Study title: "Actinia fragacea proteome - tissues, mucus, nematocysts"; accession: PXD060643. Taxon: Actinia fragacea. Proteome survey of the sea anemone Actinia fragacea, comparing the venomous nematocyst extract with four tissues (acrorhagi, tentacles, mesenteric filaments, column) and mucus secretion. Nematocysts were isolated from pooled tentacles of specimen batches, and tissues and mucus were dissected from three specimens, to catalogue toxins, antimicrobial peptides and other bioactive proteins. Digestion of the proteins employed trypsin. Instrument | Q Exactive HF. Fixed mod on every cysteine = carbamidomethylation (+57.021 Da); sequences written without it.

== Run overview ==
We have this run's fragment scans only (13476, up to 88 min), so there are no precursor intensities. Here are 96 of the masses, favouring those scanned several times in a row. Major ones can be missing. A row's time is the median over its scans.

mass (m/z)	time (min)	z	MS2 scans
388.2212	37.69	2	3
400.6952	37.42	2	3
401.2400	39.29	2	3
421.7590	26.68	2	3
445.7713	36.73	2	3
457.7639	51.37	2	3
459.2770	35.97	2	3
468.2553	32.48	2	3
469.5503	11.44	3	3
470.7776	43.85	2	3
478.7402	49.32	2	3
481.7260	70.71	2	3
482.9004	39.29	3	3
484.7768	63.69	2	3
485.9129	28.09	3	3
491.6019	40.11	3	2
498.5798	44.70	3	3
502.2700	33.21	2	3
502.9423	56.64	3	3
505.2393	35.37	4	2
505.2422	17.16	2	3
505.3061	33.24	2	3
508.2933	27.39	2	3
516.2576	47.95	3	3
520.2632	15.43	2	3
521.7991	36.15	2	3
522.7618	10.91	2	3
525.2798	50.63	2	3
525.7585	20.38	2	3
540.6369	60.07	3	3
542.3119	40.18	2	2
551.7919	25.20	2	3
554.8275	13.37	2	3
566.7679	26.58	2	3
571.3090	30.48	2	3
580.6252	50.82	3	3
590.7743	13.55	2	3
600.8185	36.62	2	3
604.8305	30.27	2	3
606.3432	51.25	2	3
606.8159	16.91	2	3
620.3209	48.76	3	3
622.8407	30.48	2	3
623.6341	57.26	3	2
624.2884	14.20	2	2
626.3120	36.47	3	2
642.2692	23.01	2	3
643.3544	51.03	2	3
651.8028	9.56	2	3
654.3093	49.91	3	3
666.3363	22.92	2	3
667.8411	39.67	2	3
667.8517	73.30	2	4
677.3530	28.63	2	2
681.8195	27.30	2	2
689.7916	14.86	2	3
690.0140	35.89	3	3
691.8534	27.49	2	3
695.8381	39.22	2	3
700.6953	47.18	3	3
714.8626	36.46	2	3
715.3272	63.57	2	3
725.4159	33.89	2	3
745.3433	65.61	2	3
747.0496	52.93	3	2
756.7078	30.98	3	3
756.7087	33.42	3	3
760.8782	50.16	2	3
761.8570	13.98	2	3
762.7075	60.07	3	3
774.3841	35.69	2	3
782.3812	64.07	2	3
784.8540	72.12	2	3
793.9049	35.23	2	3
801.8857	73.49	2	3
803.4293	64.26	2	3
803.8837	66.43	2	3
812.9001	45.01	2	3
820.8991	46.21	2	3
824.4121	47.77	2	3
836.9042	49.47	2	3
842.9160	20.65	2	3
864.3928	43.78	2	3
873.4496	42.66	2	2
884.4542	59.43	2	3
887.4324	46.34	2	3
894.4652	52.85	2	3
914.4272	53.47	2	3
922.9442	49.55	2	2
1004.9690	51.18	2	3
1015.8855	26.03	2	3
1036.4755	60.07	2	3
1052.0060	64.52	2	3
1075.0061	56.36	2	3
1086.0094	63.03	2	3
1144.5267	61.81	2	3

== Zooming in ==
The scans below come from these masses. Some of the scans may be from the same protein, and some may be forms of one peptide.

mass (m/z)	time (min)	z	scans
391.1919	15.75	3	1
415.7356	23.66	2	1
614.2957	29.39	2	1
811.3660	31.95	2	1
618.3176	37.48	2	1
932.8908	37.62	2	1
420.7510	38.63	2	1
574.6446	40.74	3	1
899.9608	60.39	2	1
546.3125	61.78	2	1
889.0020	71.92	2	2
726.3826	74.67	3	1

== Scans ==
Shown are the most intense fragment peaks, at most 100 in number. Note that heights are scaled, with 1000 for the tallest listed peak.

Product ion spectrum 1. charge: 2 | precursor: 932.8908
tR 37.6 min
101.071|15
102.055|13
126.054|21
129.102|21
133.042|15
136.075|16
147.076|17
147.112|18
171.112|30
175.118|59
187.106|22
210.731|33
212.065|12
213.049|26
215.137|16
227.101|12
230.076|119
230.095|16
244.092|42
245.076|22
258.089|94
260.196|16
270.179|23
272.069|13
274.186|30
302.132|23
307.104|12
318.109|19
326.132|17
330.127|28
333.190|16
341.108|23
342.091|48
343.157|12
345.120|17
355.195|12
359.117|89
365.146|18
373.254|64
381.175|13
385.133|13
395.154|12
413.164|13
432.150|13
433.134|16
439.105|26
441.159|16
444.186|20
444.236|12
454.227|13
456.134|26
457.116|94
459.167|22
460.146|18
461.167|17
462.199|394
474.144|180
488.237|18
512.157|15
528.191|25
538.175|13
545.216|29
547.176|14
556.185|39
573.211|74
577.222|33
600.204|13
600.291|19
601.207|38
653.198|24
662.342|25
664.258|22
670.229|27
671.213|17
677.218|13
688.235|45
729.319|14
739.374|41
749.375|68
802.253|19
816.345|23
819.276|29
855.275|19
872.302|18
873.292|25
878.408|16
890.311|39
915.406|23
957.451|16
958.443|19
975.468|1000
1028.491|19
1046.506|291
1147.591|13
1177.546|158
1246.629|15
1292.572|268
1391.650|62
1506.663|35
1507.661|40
Candidates, best first:
#1 DNEDVDMAPESSSDVVR	0.90
Source protein: Serrate RNA effector molecule homolog isoform X1 (LOC116292141, A0A6P8HFQ9, Actinia tenebrosa)
Interpreted peaks: 102.055 imm. E | 175.118 y1 | 212.065 b2-H2O | 213.049 b2-NH3 | 227.101 internal-PE | 230.076 b2 | 244.092 internal-NE | 245.076 internal-ED | 274.186 y2 | 302.132 internal-SDV | 318.109 internal-DMA | 330.127 internal-DVD | 341.108 b3-H2O | 342.091 b3-NH3 | 359.117 b3 | 373.254 y3 | 456.134 b4-H2O | 457.116 b4-NH3 | 459.167 internal-EDVD | 461.167 internal-DVDM | 474.144 b4 | 488.237 y9 2+ | 545.216 a5 | 556.185 b5-NH3 | 573.211 b5 | 662.342 y6 | 670.229 b6-H2O | 671.213 b6-NH3 | 688.235 b6 | 749.375 y7 | 802.253 b7-NH3 | 819.276 b7 | 872.302 b8-H2O | 873.292 b8-NH3 | 878.408 y8 | 890.311 b8 | 957.451 y9-H2O | 958.443 y9-NH3 | 975.468 y9 | 1028.491 y10-H2O | 1046.506 y10 | 1177.546 y11 | 1292.572 y12 | 1391.650 y13 | 1506.663 y14 | 1507.661 y14 13C

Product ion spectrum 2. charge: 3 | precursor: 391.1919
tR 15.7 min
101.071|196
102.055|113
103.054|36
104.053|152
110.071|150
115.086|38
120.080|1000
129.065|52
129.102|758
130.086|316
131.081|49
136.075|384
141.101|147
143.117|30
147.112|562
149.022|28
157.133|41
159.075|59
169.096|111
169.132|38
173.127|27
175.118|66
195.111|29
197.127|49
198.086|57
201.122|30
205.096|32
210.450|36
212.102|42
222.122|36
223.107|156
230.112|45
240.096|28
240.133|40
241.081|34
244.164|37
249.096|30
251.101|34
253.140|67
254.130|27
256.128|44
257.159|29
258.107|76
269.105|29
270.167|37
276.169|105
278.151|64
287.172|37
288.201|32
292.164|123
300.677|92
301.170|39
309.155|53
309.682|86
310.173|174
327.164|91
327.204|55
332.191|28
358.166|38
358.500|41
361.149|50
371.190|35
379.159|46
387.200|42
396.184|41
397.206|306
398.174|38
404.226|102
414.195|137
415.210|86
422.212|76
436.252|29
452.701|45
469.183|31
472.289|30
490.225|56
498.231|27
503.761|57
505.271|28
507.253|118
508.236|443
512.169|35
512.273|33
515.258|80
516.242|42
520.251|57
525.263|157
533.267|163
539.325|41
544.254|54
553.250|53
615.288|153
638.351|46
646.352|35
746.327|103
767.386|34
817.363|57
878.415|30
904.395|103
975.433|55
Candidates, best first:
#1 VPASAMAEHMK	0.99
Source protein: Splicing factor 3A subunit 1 (LOC116294800, A0A6P8HPL6, Actinia tenebrosa)
Interpreted peaks: 102.055 imm. E | 104.053 imm. M | 110.071 imm. H | 129.102 y1-H2O | 130.086 y1-NH3 | 147.112 y1 | 169.132 a2 | 197.127 b2 | 212.102 internal-ASA-H2O | 230.112 internal-ASA | 256.128 internal-PAS | 278.151 y2 | 327.164 internal-PASA | 358.166 y10 3+ | 358.500 y10 3+ 13C | 361.149 internal-ASAM | 415.210 y3 | 452.701 y8 2+ | 469.183 internal-MAEH | 544.254 y4 | 615.288 y5 | 746.327 y6 | 817.363 y7 | 904.395 y8 | 975.433 y9
Probably mixed in: FKQELQSYK/3 at m/z 390.88, with 276.169 b2 | 310.173 y2 | 397.206 y3 | 404.226 b3 | 525.263 y4 | 533.267 b4 | 638.351 y5 | 646.352 b5 | 767.386 y6

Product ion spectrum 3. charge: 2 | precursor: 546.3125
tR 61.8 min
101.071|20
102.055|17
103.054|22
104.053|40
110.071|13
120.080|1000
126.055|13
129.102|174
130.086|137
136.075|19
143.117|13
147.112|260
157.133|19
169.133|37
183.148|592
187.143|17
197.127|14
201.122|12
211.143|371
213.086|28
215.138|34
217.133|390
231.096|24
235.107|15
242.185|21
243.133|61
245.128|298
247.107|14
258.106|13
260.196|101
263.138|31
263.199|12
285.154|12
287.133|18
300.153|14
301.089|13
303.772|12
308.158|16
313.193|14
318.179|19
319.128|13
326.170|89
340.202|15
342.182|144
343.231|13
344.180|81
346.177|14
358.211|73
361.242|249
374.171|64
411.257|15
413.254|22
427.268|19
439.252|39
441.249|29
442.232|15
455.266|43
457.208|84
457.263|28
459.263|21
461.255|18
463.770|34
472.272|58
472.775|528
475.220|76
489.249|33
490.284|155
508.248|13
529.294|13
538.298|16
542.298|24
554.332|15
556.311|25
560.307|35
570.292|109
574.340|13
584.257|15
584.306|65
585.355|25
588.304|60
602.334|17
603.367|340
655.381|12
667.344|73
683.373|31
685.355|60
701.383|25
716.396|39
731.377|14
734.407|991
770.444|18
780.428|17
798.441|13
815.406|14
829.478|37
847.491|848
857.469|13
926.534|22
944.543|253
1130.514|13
Candidates, best first:
#1 FPLMLETLK	0.99
Source protein: Retinal dehydrogenase 1-like (LOC116289168, A0A6P8HH62, Actinia tenebrosa)
Interpreted peaks: 102.055 imm. E | 104.053 imm. M | 120.080 imm. F | 129.102 y1-H2O | 130.086 y1-NH3 | 147.112 y1 | 183.148 internal-PL-CO | 187.143 internal-TL-CO | 197.127 internal-TL-H2O | 211.143 internal-PL | 213.086 internal-ET-H2O | 215.138 internal-TL | 217.133 a2 | 231.096 internal-ET | 242.185 y2-H2O | 243.133 internal-LE | 245.128 b2 | 260.196 y2 | 326.170 internal-LET-H2O | 340.202 b3-H2O | 342.182 internal-PLM | 343.231 y3-H2O | 344.180 internal-LET | 358.211 b3 | 361.242 y3 | 374.171 internal-MLE | 455.266 internal-PLML | 457.263 internal-LETL | 461.255 a4 | 463.770 y8-H2O 2+ | 472.272 y4-H2O | 472.775 y8 2+ | 475.220 internal-MLET | 489.249 b4 | 490.284 y4 | 574.340 a5 | 584.306 internal-PLMLE | 585.355 y5-H2O | 602.334 b5 | 603.367 y5 | 685.355 internal-PLMLET | 716.396 y6-H2O | 731.377 b6 | 734.407 y6 | 829.478 y7-H2O | 847.491 y7 | 926.534 y8-H2O | 944.543 y8

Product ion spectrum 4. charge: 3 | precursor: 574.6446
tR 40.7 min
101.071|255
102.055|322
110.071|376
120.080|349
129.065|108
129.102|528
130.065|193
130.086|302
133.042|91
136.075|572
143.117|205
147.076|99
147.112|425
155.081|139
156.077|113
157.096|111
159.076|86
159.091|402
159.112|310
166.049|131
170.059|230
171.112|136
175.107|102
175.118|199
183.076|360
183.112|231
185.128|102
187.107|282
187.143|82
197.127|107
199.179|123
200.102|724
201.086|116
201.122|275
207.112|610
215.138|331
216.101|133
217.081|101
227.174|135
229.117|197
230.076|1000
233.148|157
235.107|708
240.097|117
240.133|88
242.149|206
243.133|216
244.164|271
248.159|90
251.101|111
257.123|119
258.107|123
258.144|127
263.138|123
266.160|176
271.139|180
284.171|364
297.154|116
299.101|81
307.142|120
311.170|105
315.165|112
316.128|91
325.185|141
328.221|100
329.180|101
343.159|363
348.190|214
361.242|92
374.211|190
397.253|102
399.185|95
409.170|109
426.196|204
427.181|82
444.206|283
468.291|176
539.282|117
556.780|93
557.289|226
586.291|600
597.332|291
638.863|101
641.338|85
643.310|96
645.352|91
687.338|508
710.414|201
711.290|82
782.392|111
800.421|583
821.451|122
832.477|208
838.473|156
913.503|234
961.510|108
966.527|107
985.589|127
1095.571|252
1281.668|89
Candidates, best first:
#1 AQAGISVEQQIEAIHK	0.99
Source protein: Splicing factor 3A subunit 1 (LOC116294800, A0A6P8HPL6, Actinia tenebrosa)
Interpreted peaks: 101.071 imm. Q | 102.055 imm. E | 110.071 imm. H | 129.102 y1-H2O | 130.086 y1-NH3 | 147.112 y1 | 183.076 b2-NH3 | 200.102 b2 | 240.133 internal-GIS-H2O | 242.149 internal-AGI | 257.123 internal-QAG | 258.144 internal-GIS | 266.160 y2-H2O | 271.139 b3 | 284.171 y2 | 329.180 internal-AGIS | 397.253 y3 | 444.206 internal-SVEQ | 468.291 y4 | 539.282 y9-H2O 2+ | 597.332 y5 | 641.338 y11 2+ | 710.414 y6 | 821.451 y7-NH3 | 838.473 y7 | 966.527 y8 | 1095.571 y9 | 1281.668 y11

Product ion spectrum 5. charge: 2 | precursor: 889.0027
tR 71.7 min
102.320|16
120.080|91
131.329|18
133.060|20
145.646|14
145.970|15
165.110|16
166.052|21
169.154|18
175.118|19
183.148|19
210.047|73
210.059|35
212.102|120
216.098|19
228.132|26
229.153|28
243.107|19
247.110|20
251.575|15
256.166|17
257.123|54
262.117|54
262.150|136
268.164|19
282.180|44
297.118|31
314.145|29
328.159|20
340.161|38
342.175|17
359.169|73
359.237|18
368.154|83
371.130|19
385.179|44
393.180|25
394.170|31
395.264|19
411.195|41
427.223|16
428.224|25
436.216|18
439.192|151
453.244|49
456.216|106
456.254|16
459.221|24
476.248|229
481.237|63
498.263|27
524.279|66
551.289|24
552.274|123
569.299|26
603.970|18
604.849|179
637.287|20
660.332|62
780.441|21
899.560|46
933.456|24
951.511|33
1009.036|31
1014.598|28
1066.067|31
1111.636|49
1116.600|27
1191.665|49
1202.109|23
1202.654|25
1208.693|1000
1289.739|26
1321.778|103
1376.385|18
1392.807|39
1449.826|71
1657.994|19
Candidates, best first:
#1 AANAGALPPDLSLINLAR	0.99
Source protein: Cytochrome c1, heme protein, mitochondrial (LOC116293115, A0A6P8HN16, Actinia tenebrosa)
Interpreted peaks: 175.118 y1 | 228.132 internal-IN | 243.107 internal-NAG | 257.123 b3 | 282.180 internal-ALP | 314.145 internal-ANAG | 328.159 b4 | 359.237 y3 | 368.154 b5-NH3 | 385.179 b5 | 428.224 a6 | 439.192 b6-NH3 | 456.216 b6 | 456.254 y4-NH3 | 551.289 b7-H2O | 552.274 b7-NH3 | 569.299 b7 | 604.849 y11 2+ | 899.560 y8 | 1111.636 y10 | 1191.665 y11-NH3 | 1208.693 y11 | 1321.778 y12 | 1392.807 y13 | 1449.826 y14

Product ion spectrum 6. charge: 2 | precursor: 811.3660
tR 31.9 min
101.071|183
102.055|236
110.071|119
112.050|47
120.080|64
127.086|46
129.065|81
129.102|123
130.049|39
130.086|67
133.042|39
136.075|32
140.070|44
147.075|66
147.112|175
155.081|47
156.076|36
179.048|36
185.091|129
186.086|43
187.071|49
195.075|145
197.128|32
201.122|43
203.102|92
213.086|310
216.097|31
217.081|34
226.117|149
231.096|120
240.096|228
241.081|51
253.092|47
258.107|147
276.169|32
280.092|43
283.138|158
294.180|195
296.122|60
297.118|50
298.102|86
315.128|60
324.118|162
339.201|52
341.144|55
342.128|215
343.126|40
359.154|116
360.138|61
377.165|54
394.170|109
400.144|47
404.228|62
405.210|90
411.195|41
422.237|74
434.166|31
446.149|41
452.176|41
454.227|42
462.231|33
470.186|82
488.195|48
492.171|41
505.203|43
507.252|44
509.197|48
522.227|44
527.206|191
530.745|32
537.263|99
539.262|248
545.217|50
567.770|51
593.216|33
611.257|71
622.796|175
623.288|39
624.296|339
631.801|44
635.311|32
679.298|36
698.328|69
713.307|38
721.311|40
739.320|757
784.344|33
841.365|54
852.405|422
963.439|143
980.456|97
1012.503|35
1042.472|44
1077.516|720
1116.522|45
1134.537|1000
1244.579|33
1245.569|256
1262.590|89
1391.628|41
Candidates, best first:
#1 ETEQGPQIDSDQFK	0.90
Source protein: Retinal dehydrogenase 1-like (LOC116289168, A0A6P8HH62, Actinia tenebrosa)
Interpreted peaks: 101.071 imm. Q | 102.055 a1 | 120.080 imm. F | 127.086 internal-GP-CO | 129.102 y1-H2O | 130.086 y1-NH3 | 147.112 y1 | 155.081 internal-GP | 186.086 internal-QG | 203.102 a2 | 213.086 b2-H2O | 226.117 internal-PQ | 231.096 b2 | 240.096 internal-EQ-H2O | 258.107 internal-EQ | 276.169 y2-H2O | 283.138 internal-QGP | 294.180 y2 | 297.118 internal-EQG-H2O | 315.128 internal-EQG | 339.201 internal-PQI | 341.144 internal-TEQ-H2O | 342.128 b3-H2O | 359.154 internal-TEQ | 360.138 b3 | 404.228 y3-H2O | 405.210 y3-NH3 | 411.195 internal-QGPQ | 422.237 y3 | 446.149 internal-DSDQ | 454.227 internal-PQID | 470.186 b4-H2O | 488.195 b4 | 527.206 b5-H2O | 530.745 y9-NH3 2+ | 537.263 y4 | 539.262 y9 2+ | 545.217 b5 | 567.770 y10 2+ | 622.796 y11-H2O 2+ | 623.288 y11-NH3 2+ | 624.296 y5 | 631.801 y11 2+ | 721.311 y6-H2O | 739.320 y6 | 852.405 y7 | 963.439 y8-NH3 | 980.456 y8 | 1077.516 y9 | 1116.522 y10-H2O | 1134.537 y10 | 1244.579 y11-H2O | 1245.569 y11-NH3 | 1262.590 y11 | 1391.628 y12

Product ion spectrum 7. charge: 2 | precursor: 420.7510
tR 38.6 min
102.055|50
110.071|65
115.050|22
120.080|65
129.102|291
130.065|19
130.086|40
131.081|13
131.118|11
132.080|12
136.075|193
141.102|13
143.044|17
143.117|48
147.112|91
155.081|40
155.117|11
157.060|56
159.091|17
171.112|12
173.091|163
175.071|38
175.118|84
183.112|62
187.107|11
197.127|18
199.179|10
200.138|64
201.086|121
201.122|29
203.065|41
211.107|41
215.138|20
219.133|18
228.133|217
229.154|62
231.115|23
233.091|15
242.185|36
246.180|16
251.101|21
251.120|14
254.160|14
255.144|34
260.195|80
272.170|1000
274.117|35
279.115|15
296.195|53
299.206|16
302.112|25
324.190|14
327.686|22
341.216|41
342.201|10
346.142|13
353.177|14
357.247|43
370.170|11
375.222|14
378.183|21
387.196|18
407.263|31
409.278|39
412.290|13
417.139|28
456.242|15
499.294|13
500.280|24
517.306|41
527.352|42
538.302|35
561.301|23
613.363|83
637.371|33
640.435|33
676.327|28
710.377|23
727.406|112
Candidates, best first:
#1 INLLDPR	0.99
Source protein: Splicing factor 3A subunit 1 (LOC116294800, A0A6P8HPL6, Actinia tenebrosa)
Interpreted peaks: 175.118 y1 | 200.138 a2 | 211.107 b2-NH3 | 228.133 b2 | 254.160 y2-H2O | 255.144 y2-NH3 | 272.170 y2 | 324.190 b3-NH3 | 341.216 b3 | 342.201 internal-LLD | 370.170 y3-NH3 | 387.196 y3 | 456.242 internal-NLLD | 500.280 y4 | 613.363 y5 | 710.377 y6-NH3 | 727.406 y6

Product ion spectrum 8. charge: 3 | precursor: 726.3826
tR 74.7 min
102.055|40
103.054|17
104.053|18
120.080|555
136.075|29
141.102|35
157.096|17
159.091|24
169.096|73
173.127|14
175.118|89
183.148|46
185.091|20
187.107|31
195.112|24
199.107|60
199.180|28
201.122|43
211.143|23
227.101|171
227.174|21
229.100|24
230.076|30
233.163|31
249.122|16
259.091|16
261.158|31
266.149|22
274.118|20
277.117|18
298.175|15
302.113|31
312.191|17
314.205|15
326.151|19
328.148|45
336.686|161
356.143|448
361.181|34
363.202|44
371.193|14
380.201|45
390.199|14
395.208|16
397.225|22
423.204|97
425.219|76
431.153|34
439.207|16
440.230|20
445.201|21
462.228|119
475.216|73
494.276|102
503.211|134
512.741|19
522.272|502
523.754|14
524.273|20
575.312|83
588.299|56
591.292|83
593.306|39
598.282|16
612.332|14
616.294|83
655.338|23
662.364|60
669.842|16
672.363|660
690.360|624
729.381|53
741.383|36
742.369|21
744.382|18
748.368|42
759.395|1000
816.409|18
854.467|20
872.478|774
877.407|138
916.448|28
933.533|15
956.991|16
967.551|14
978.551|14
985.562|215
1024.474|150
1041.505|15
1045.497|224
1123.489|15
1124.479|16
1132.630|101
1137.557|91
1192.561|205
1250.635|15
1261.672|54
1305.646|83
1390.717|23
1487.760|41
Candidates, best first:
#1 PAPPPMVPEEFLISPITGER	0.99
Source protein: Splicing factor 3A subunit 1 (LOC116294800, A0A6P8HPL6, Actinia tenebrosa)
Interpreted peaks: 102.055 imm. E | 104.053 imm. M | 120.080 imm. F | 141.102 a2 | 157.096 internal-SP-CO | 169.096 b2 | 173.127 internal-IS-CO | 175.118 y1 | 183.148 internal-PI-CO | 185.091 internal-SP | 195.112 internal-PP | 199.107 internal-PE-CO | 199.180 internal-LI-CO | 201.122 internal-IS | 211.143 internal-PI | 227.101 internal-PE | 227.174 internal-LI | 229.100 internal-PM | 233.163 internal-FL-CO | 249.122 internal-EF-CO | 259.091 internal-EE | 261.158 internal-FL | 266.149 b3 | 277.117 internal-EF | 298.175 internal-ISP | 312.191 internal-PIT | 314.205 internal-LIS | 326.151 internal-PPM | 336.686 y6 2+ | 356.143 internal-PEE | 361.181 y3 | 363.202 b4 | 371.193 y7-H2O 2+ | 380.201 y7 2+ | 390.199 internal-EFL | 423.204 internal-PPPM | 425.219 internal-PPMV | 445.201 y4-NH3 | 462.228 y4 | 503.211 internal-PEEF | 522.272 internal-PPPMV | 575.312 y5 | 591.292 b6 | 616.294 internal-PEEFL | 655.338 y6-NH3 | 662.364 a7 | 672.363 y6 | 690.360 b7 | 729.381 internal-PEEFLI | 741.383 y7-H2O | 742.369 y7-NH3 | 744.382 y13 2+ | 759.395 y7 | 854.467 y8-H2O | 872.478 y8 | 916.448 b9 | 967.551 y9-H2O | 985.562 y9 | 1045.497 b10 | 1132.630 y10 | 1192.561 b11 | 1261.672 y11 | 1305.646 b12 | 1390.717 y12 | 1487.760 y13

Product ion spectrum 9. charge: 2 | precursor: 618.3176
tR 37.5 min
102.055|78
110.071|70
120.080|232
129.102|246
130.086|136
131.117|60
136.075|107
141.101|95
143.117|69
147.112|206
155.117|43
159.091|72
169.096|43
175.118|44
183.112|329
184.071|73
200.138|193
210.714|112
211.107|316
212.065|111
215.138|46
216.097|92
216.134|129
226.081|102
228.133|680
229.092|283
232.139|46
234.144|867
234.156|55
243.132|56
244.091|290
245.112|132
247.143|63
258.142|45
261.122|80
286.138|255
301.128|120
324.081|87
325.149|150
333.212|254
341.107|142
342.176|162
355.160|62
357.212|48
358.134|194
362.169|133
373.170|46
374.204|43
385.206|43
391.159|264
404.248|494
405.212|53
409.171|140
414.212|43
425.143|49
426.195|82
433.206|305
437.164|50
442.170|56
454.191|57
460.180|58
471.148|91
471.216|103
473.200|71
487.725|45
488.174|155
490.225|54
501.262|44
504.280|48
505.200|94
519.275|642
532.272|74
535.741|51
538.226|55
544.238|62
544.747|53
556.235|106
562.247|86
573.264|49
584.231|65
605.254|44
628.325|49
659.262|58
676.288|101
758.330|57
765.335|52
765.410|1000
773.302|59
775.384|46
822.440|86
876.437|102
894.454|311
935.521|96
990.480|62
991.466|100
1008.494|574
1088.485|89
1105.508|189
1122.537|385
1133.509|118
Candidates, best first:
#1 INNEFVDAVSK	0.99
Source protein: Retinal dehydrogenase 1-like (LOC116289168, A0A6P8HH62, Actinia tenebrosa)
Interpreted peaks: 102.055 imm. E | 120.080 imm. F | 129.102 y1-H2O | 130.086 y1-NH3 | 147.112 y1 | 200.138 a2 | 211.107 b2-NH3 | 216.097 internal-NE-CO | 216.134 y2-H2O | 226.081 internal-NE-H2O | 228.133 b2 | 229.092 internal-NN | 234.144 y2 | 244.091 internal-NE | 247.143 internal-FV | 258.142 internal-AVS | 286.138 internal-VDA | 325.149 b3-NH3 | 333.212 y3 | 342.176 b3 | 358.134 internal-NNE | 362.169 internal-FVD | 373.170 internal-DAVS | 374.204 y7-H2O 2+ | 385.206 internal-VDAV | 391.159 internal-NEF | 404.248 y4 | 433.206 internal-FVDA | 454.191 b4-NH3 | 471.216 b4 | 490.225 internal-NEFV | 501.262 y5-H2O | 505.200 internal-NNEF | 519.275 y5 | 765.410 y7 | 876.437 y8-H2O | 894.454 y8 | 990.480 y9-H2O | 991.466 y9-NH3 | 1008.494 y9 | 1105.508 y10-NH3 | 1122.537 y10

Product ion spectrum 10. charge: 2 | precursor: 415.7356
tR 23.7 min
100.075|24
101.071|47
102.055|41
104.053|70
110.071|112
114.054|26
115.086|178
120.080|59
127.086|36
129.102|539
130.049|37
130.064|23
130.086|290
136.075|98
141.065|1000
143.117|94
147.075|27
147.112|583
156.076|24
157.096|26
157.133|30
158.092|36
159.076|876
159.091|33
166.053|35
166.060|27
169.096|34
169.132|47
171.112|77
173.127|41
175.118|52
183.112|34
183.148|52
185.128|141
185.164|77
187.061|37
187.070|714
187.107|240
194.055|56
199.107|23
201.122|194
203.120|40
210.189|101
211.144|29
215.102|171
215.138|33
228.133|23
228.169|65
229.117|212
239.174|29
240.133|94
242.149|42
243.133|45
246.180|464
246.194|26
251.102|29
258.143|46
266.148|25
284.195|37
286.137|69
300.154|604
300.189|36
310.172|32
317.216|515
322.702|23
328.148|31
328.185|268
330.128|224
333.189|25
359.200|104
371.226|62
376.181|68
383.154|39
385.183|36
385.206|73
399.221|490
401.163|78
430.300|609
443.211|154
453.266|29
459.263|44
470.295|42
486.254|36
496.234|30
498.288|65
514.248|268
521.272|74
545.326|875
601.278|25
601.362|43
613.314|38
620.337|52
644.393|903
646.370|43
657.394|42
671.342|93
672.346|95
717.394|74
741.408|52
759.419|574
Candidates, best first:
#1 ADVDLAVK	0.50
#2 ADVDIAVK	0.50
Mass alone cannot separate the I and L versions.
Source protein: Retinal dehydrogenase 1-like (LOC116289168, A0A6P8HH62, Actinia tenebrosa)
Interpreted peaks for the leading candidate: 129.102 y1-H2O | 130.086 y1-NH3 | 143.117 internal-AV-CO | 147.112 y1 | 157.133 internal-LA-CO | 159.076 a2 | 171.112 internal-AV | 185.128 internal-LA | 187.070 b2 | 187.107 internal-DV-CO | 201.122 internal-DL-CO | 215.102 internal-DV | 228.169 y2-H2O | 229.117 internal-DL | 246.180 y2 | 258.143 a3 | 284.195 internal-LAV | 286.137 b3 | 300.154 internal-DLA | 300.189 y3-NH3 | 317.216 y3 | 322.702 y6 2+ | 328.185 internal-VDL | 330.128 internal-DVD | 383.154 b4-H2O | 399.221 internal-VDLA | 401.163 b4 | 430.300 y4 | 443.211 internal-DVDL | 486.254 a5 | 496.234 b5-H2O | 514.248 b5 | 545.326 y5 | 644.393 y6 | 741.408 y7-H2O | 759.419 y7

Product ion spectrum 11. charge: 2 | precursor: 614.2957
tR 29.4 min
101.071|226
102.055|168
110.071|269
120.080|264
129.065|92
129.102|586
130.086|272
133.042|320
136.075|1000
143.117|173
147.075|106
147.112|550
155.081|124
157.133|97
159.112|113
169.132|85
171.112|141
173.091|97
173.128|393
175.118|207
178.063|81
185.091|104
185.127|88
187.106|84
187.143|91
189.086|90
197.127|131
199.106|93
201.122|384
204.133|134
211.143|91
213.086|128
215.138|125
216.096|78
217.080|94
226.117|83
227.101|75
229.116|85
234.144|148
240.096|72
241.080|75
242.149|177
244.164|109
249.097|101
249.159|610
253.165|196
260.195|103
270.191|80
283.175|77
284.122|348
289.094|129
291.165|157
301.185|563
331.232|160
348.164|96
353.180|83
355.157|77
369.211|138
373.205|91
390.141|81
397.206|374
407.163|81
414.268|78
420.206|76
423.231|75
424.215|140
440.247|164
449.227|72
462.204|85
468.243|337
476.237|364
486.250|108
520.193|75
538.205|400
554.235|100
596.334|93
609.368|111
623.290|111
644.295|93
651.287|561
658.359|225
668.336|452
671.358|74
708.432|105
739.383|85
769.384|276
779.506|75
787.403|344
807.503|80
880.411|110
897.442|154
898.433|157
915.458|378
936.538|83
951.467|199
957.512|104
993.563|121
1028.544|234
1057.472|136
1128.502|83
Candidates, best first:
#1 VACQTPFGGYK	0.99
Source protein: Retinal dehydrogenase 1-like (LOC116289168, A0A6P8HH62, Actinia tenebrosa)
Interpreted peaks: 101.071 imm. Q | 120.080 imm. F | 129.102 y1-H2O | 130.086 y1-NH3 | 133.042 imm. C(cam) | 136.075 imm. Y | 143.117 a2 | 147.112 y1 | 171.112 b2 | 390.141 internal-CQT | 424.215 y4 | 449.227 y8 2+ | 668.336 y6 | 769.384 y7 | 880.411 y8-NH3 | 897.442 y8 | 1057.472 y9 | 1128.502 y10

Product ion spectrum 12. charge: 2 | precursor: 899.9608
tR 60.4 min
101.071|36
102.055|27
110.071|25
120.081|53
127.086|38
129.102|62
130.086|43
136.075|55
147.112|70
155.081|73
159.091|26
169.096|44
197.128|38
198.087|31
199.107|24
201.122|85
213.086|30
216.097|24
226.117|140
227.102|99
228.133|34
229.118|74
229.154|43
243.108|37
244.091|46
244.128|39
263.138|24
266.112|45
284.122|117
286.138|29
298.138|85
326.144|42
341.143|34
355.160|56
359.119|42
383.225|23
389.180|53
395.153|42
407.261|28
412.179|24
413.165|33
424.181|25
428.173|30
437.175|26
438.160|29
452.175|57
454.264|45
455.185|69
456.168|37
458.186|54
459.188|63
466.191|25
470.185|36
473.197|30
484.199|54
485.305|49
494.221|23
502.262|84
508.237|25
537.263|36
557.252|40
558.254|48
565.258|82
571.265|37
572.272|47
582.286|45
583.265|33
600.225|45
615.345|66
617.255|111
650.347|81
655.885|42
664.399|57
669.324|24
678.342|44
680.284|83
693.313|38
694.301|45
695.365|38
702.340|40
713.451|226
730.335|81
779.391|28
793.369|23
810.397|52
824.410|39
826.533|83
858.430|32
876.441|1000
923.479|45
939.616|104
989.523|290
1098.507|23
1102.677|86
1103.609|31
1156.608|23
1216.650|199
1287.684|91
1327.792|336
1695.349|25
Candidates, best first:
#1 VEGPEANLIPENEFIK	0.99
Source protein: Splicing factor 3A subunit 1 (LOC116294800, A0A6P8HPL6, Actinia tenebrosa)
Interpreted peaks: 102.055 imm. E | 120.081 imm. F | 129.102 y1-H2O | 130.086 y1-NH3 | 147.112 y1 | 201.122 a2 | 229.118 b2 | 266.112 internal-EGP-H2O | 284.122 internal-EGP | 286.138 b3 | 298.138 internal-PEA | 341.143 internal-PEN | 355.160 internal-GPEA | 407.261 y3 | 412.179 internal-PEAN | 413.165 internal-EGPE | 470.185 internal-PENE | 494.221 b5-H2O | 565.258 b6-H2O | 583.265 b6 | 617.255 internal-PENEF | 650.347 y5 | 680.284 b7-NH3 | 730.335 internal-PENEFI | 779.391 y6 | 793.369 b8-NH3 | 810.397 b8 | 858.430 y7-H2O | 876.441 y7 | 923.479 b9 | 989.523 y8 | 1216.650 y10 | 1287.684 y11

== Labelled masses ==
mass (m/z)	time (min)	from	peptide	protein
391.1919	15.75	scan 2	VPASAMAEHMK	Splicing factor 3A subunit 1 (A0A6P8HPL6)
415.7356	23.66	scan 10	ADVDLAVK (I or L uncertain)	Retinal dehydrogenase 1-like (A0A6P8HH62)
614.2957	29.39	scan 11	VACQTPFGGYK	Retinal dehydrogenase 1-like (A0A6P8HH62)
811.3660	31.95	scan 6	ETEQGPQIDSDQFK	Retinal dehydrogenase 1-like (A0A6P8HH62)
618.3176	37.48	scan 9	INNEFVDAVSK	Retinal dehydrogenase 1-like (A0A6P8HH62)
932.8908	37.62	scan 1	DNEDVDMAPESSSDVVR	Serrate RNA effector molecule homolog isoform X1 (A0A6P8HFQ9)
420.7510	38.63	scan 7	INLLDPR	Splicing factor 3A subunit 1 (A0A6P8HPL6)
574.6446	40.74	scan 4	AQAGISVEQQIEAIHK	Splicing factor 3A subunit 1 (A0A6P8HPL6)
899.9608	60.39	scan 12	VEGPEANLIPENEFIK	Splicing factor 3A subunit 1 (A0A6P8HPL6)
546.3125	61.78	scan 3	FPLMLETLK	Retinal dehydrogenase 1-like (A0A6P8HH62)
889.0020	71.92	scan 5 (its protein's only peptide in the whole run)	AANAGALPPDLSLINLAR	Cytochrome c1, heme protein, mitochondrial (A0A6P8HN16) (rests on one peptide)
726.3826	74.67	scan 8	PAPPPMVPEEFLISPITGER	Splicing factor 3A subunit 1 (A0A6P8HPL6)

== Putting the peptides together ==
- Scans 2, 4, 7, 8 and 12: 5 peptides of Splicing factor 3A subunit 1 (LOC116294800, A0A6P8HPL6, Actinia tenebrosa). These scans cover residues 374-411, 491-506 and 645-660 of its 754 residues.
- Scans 3, 6, 9, 10 and 11: 5 peptides of Retinal dehydrogenase 1-like (LOC116289168, A0A6P8HH62, Actinia tenebrosa). These scans cover residues 13-23, 46-53, 158-166, 326-339 and 447-457 of its 488 residues.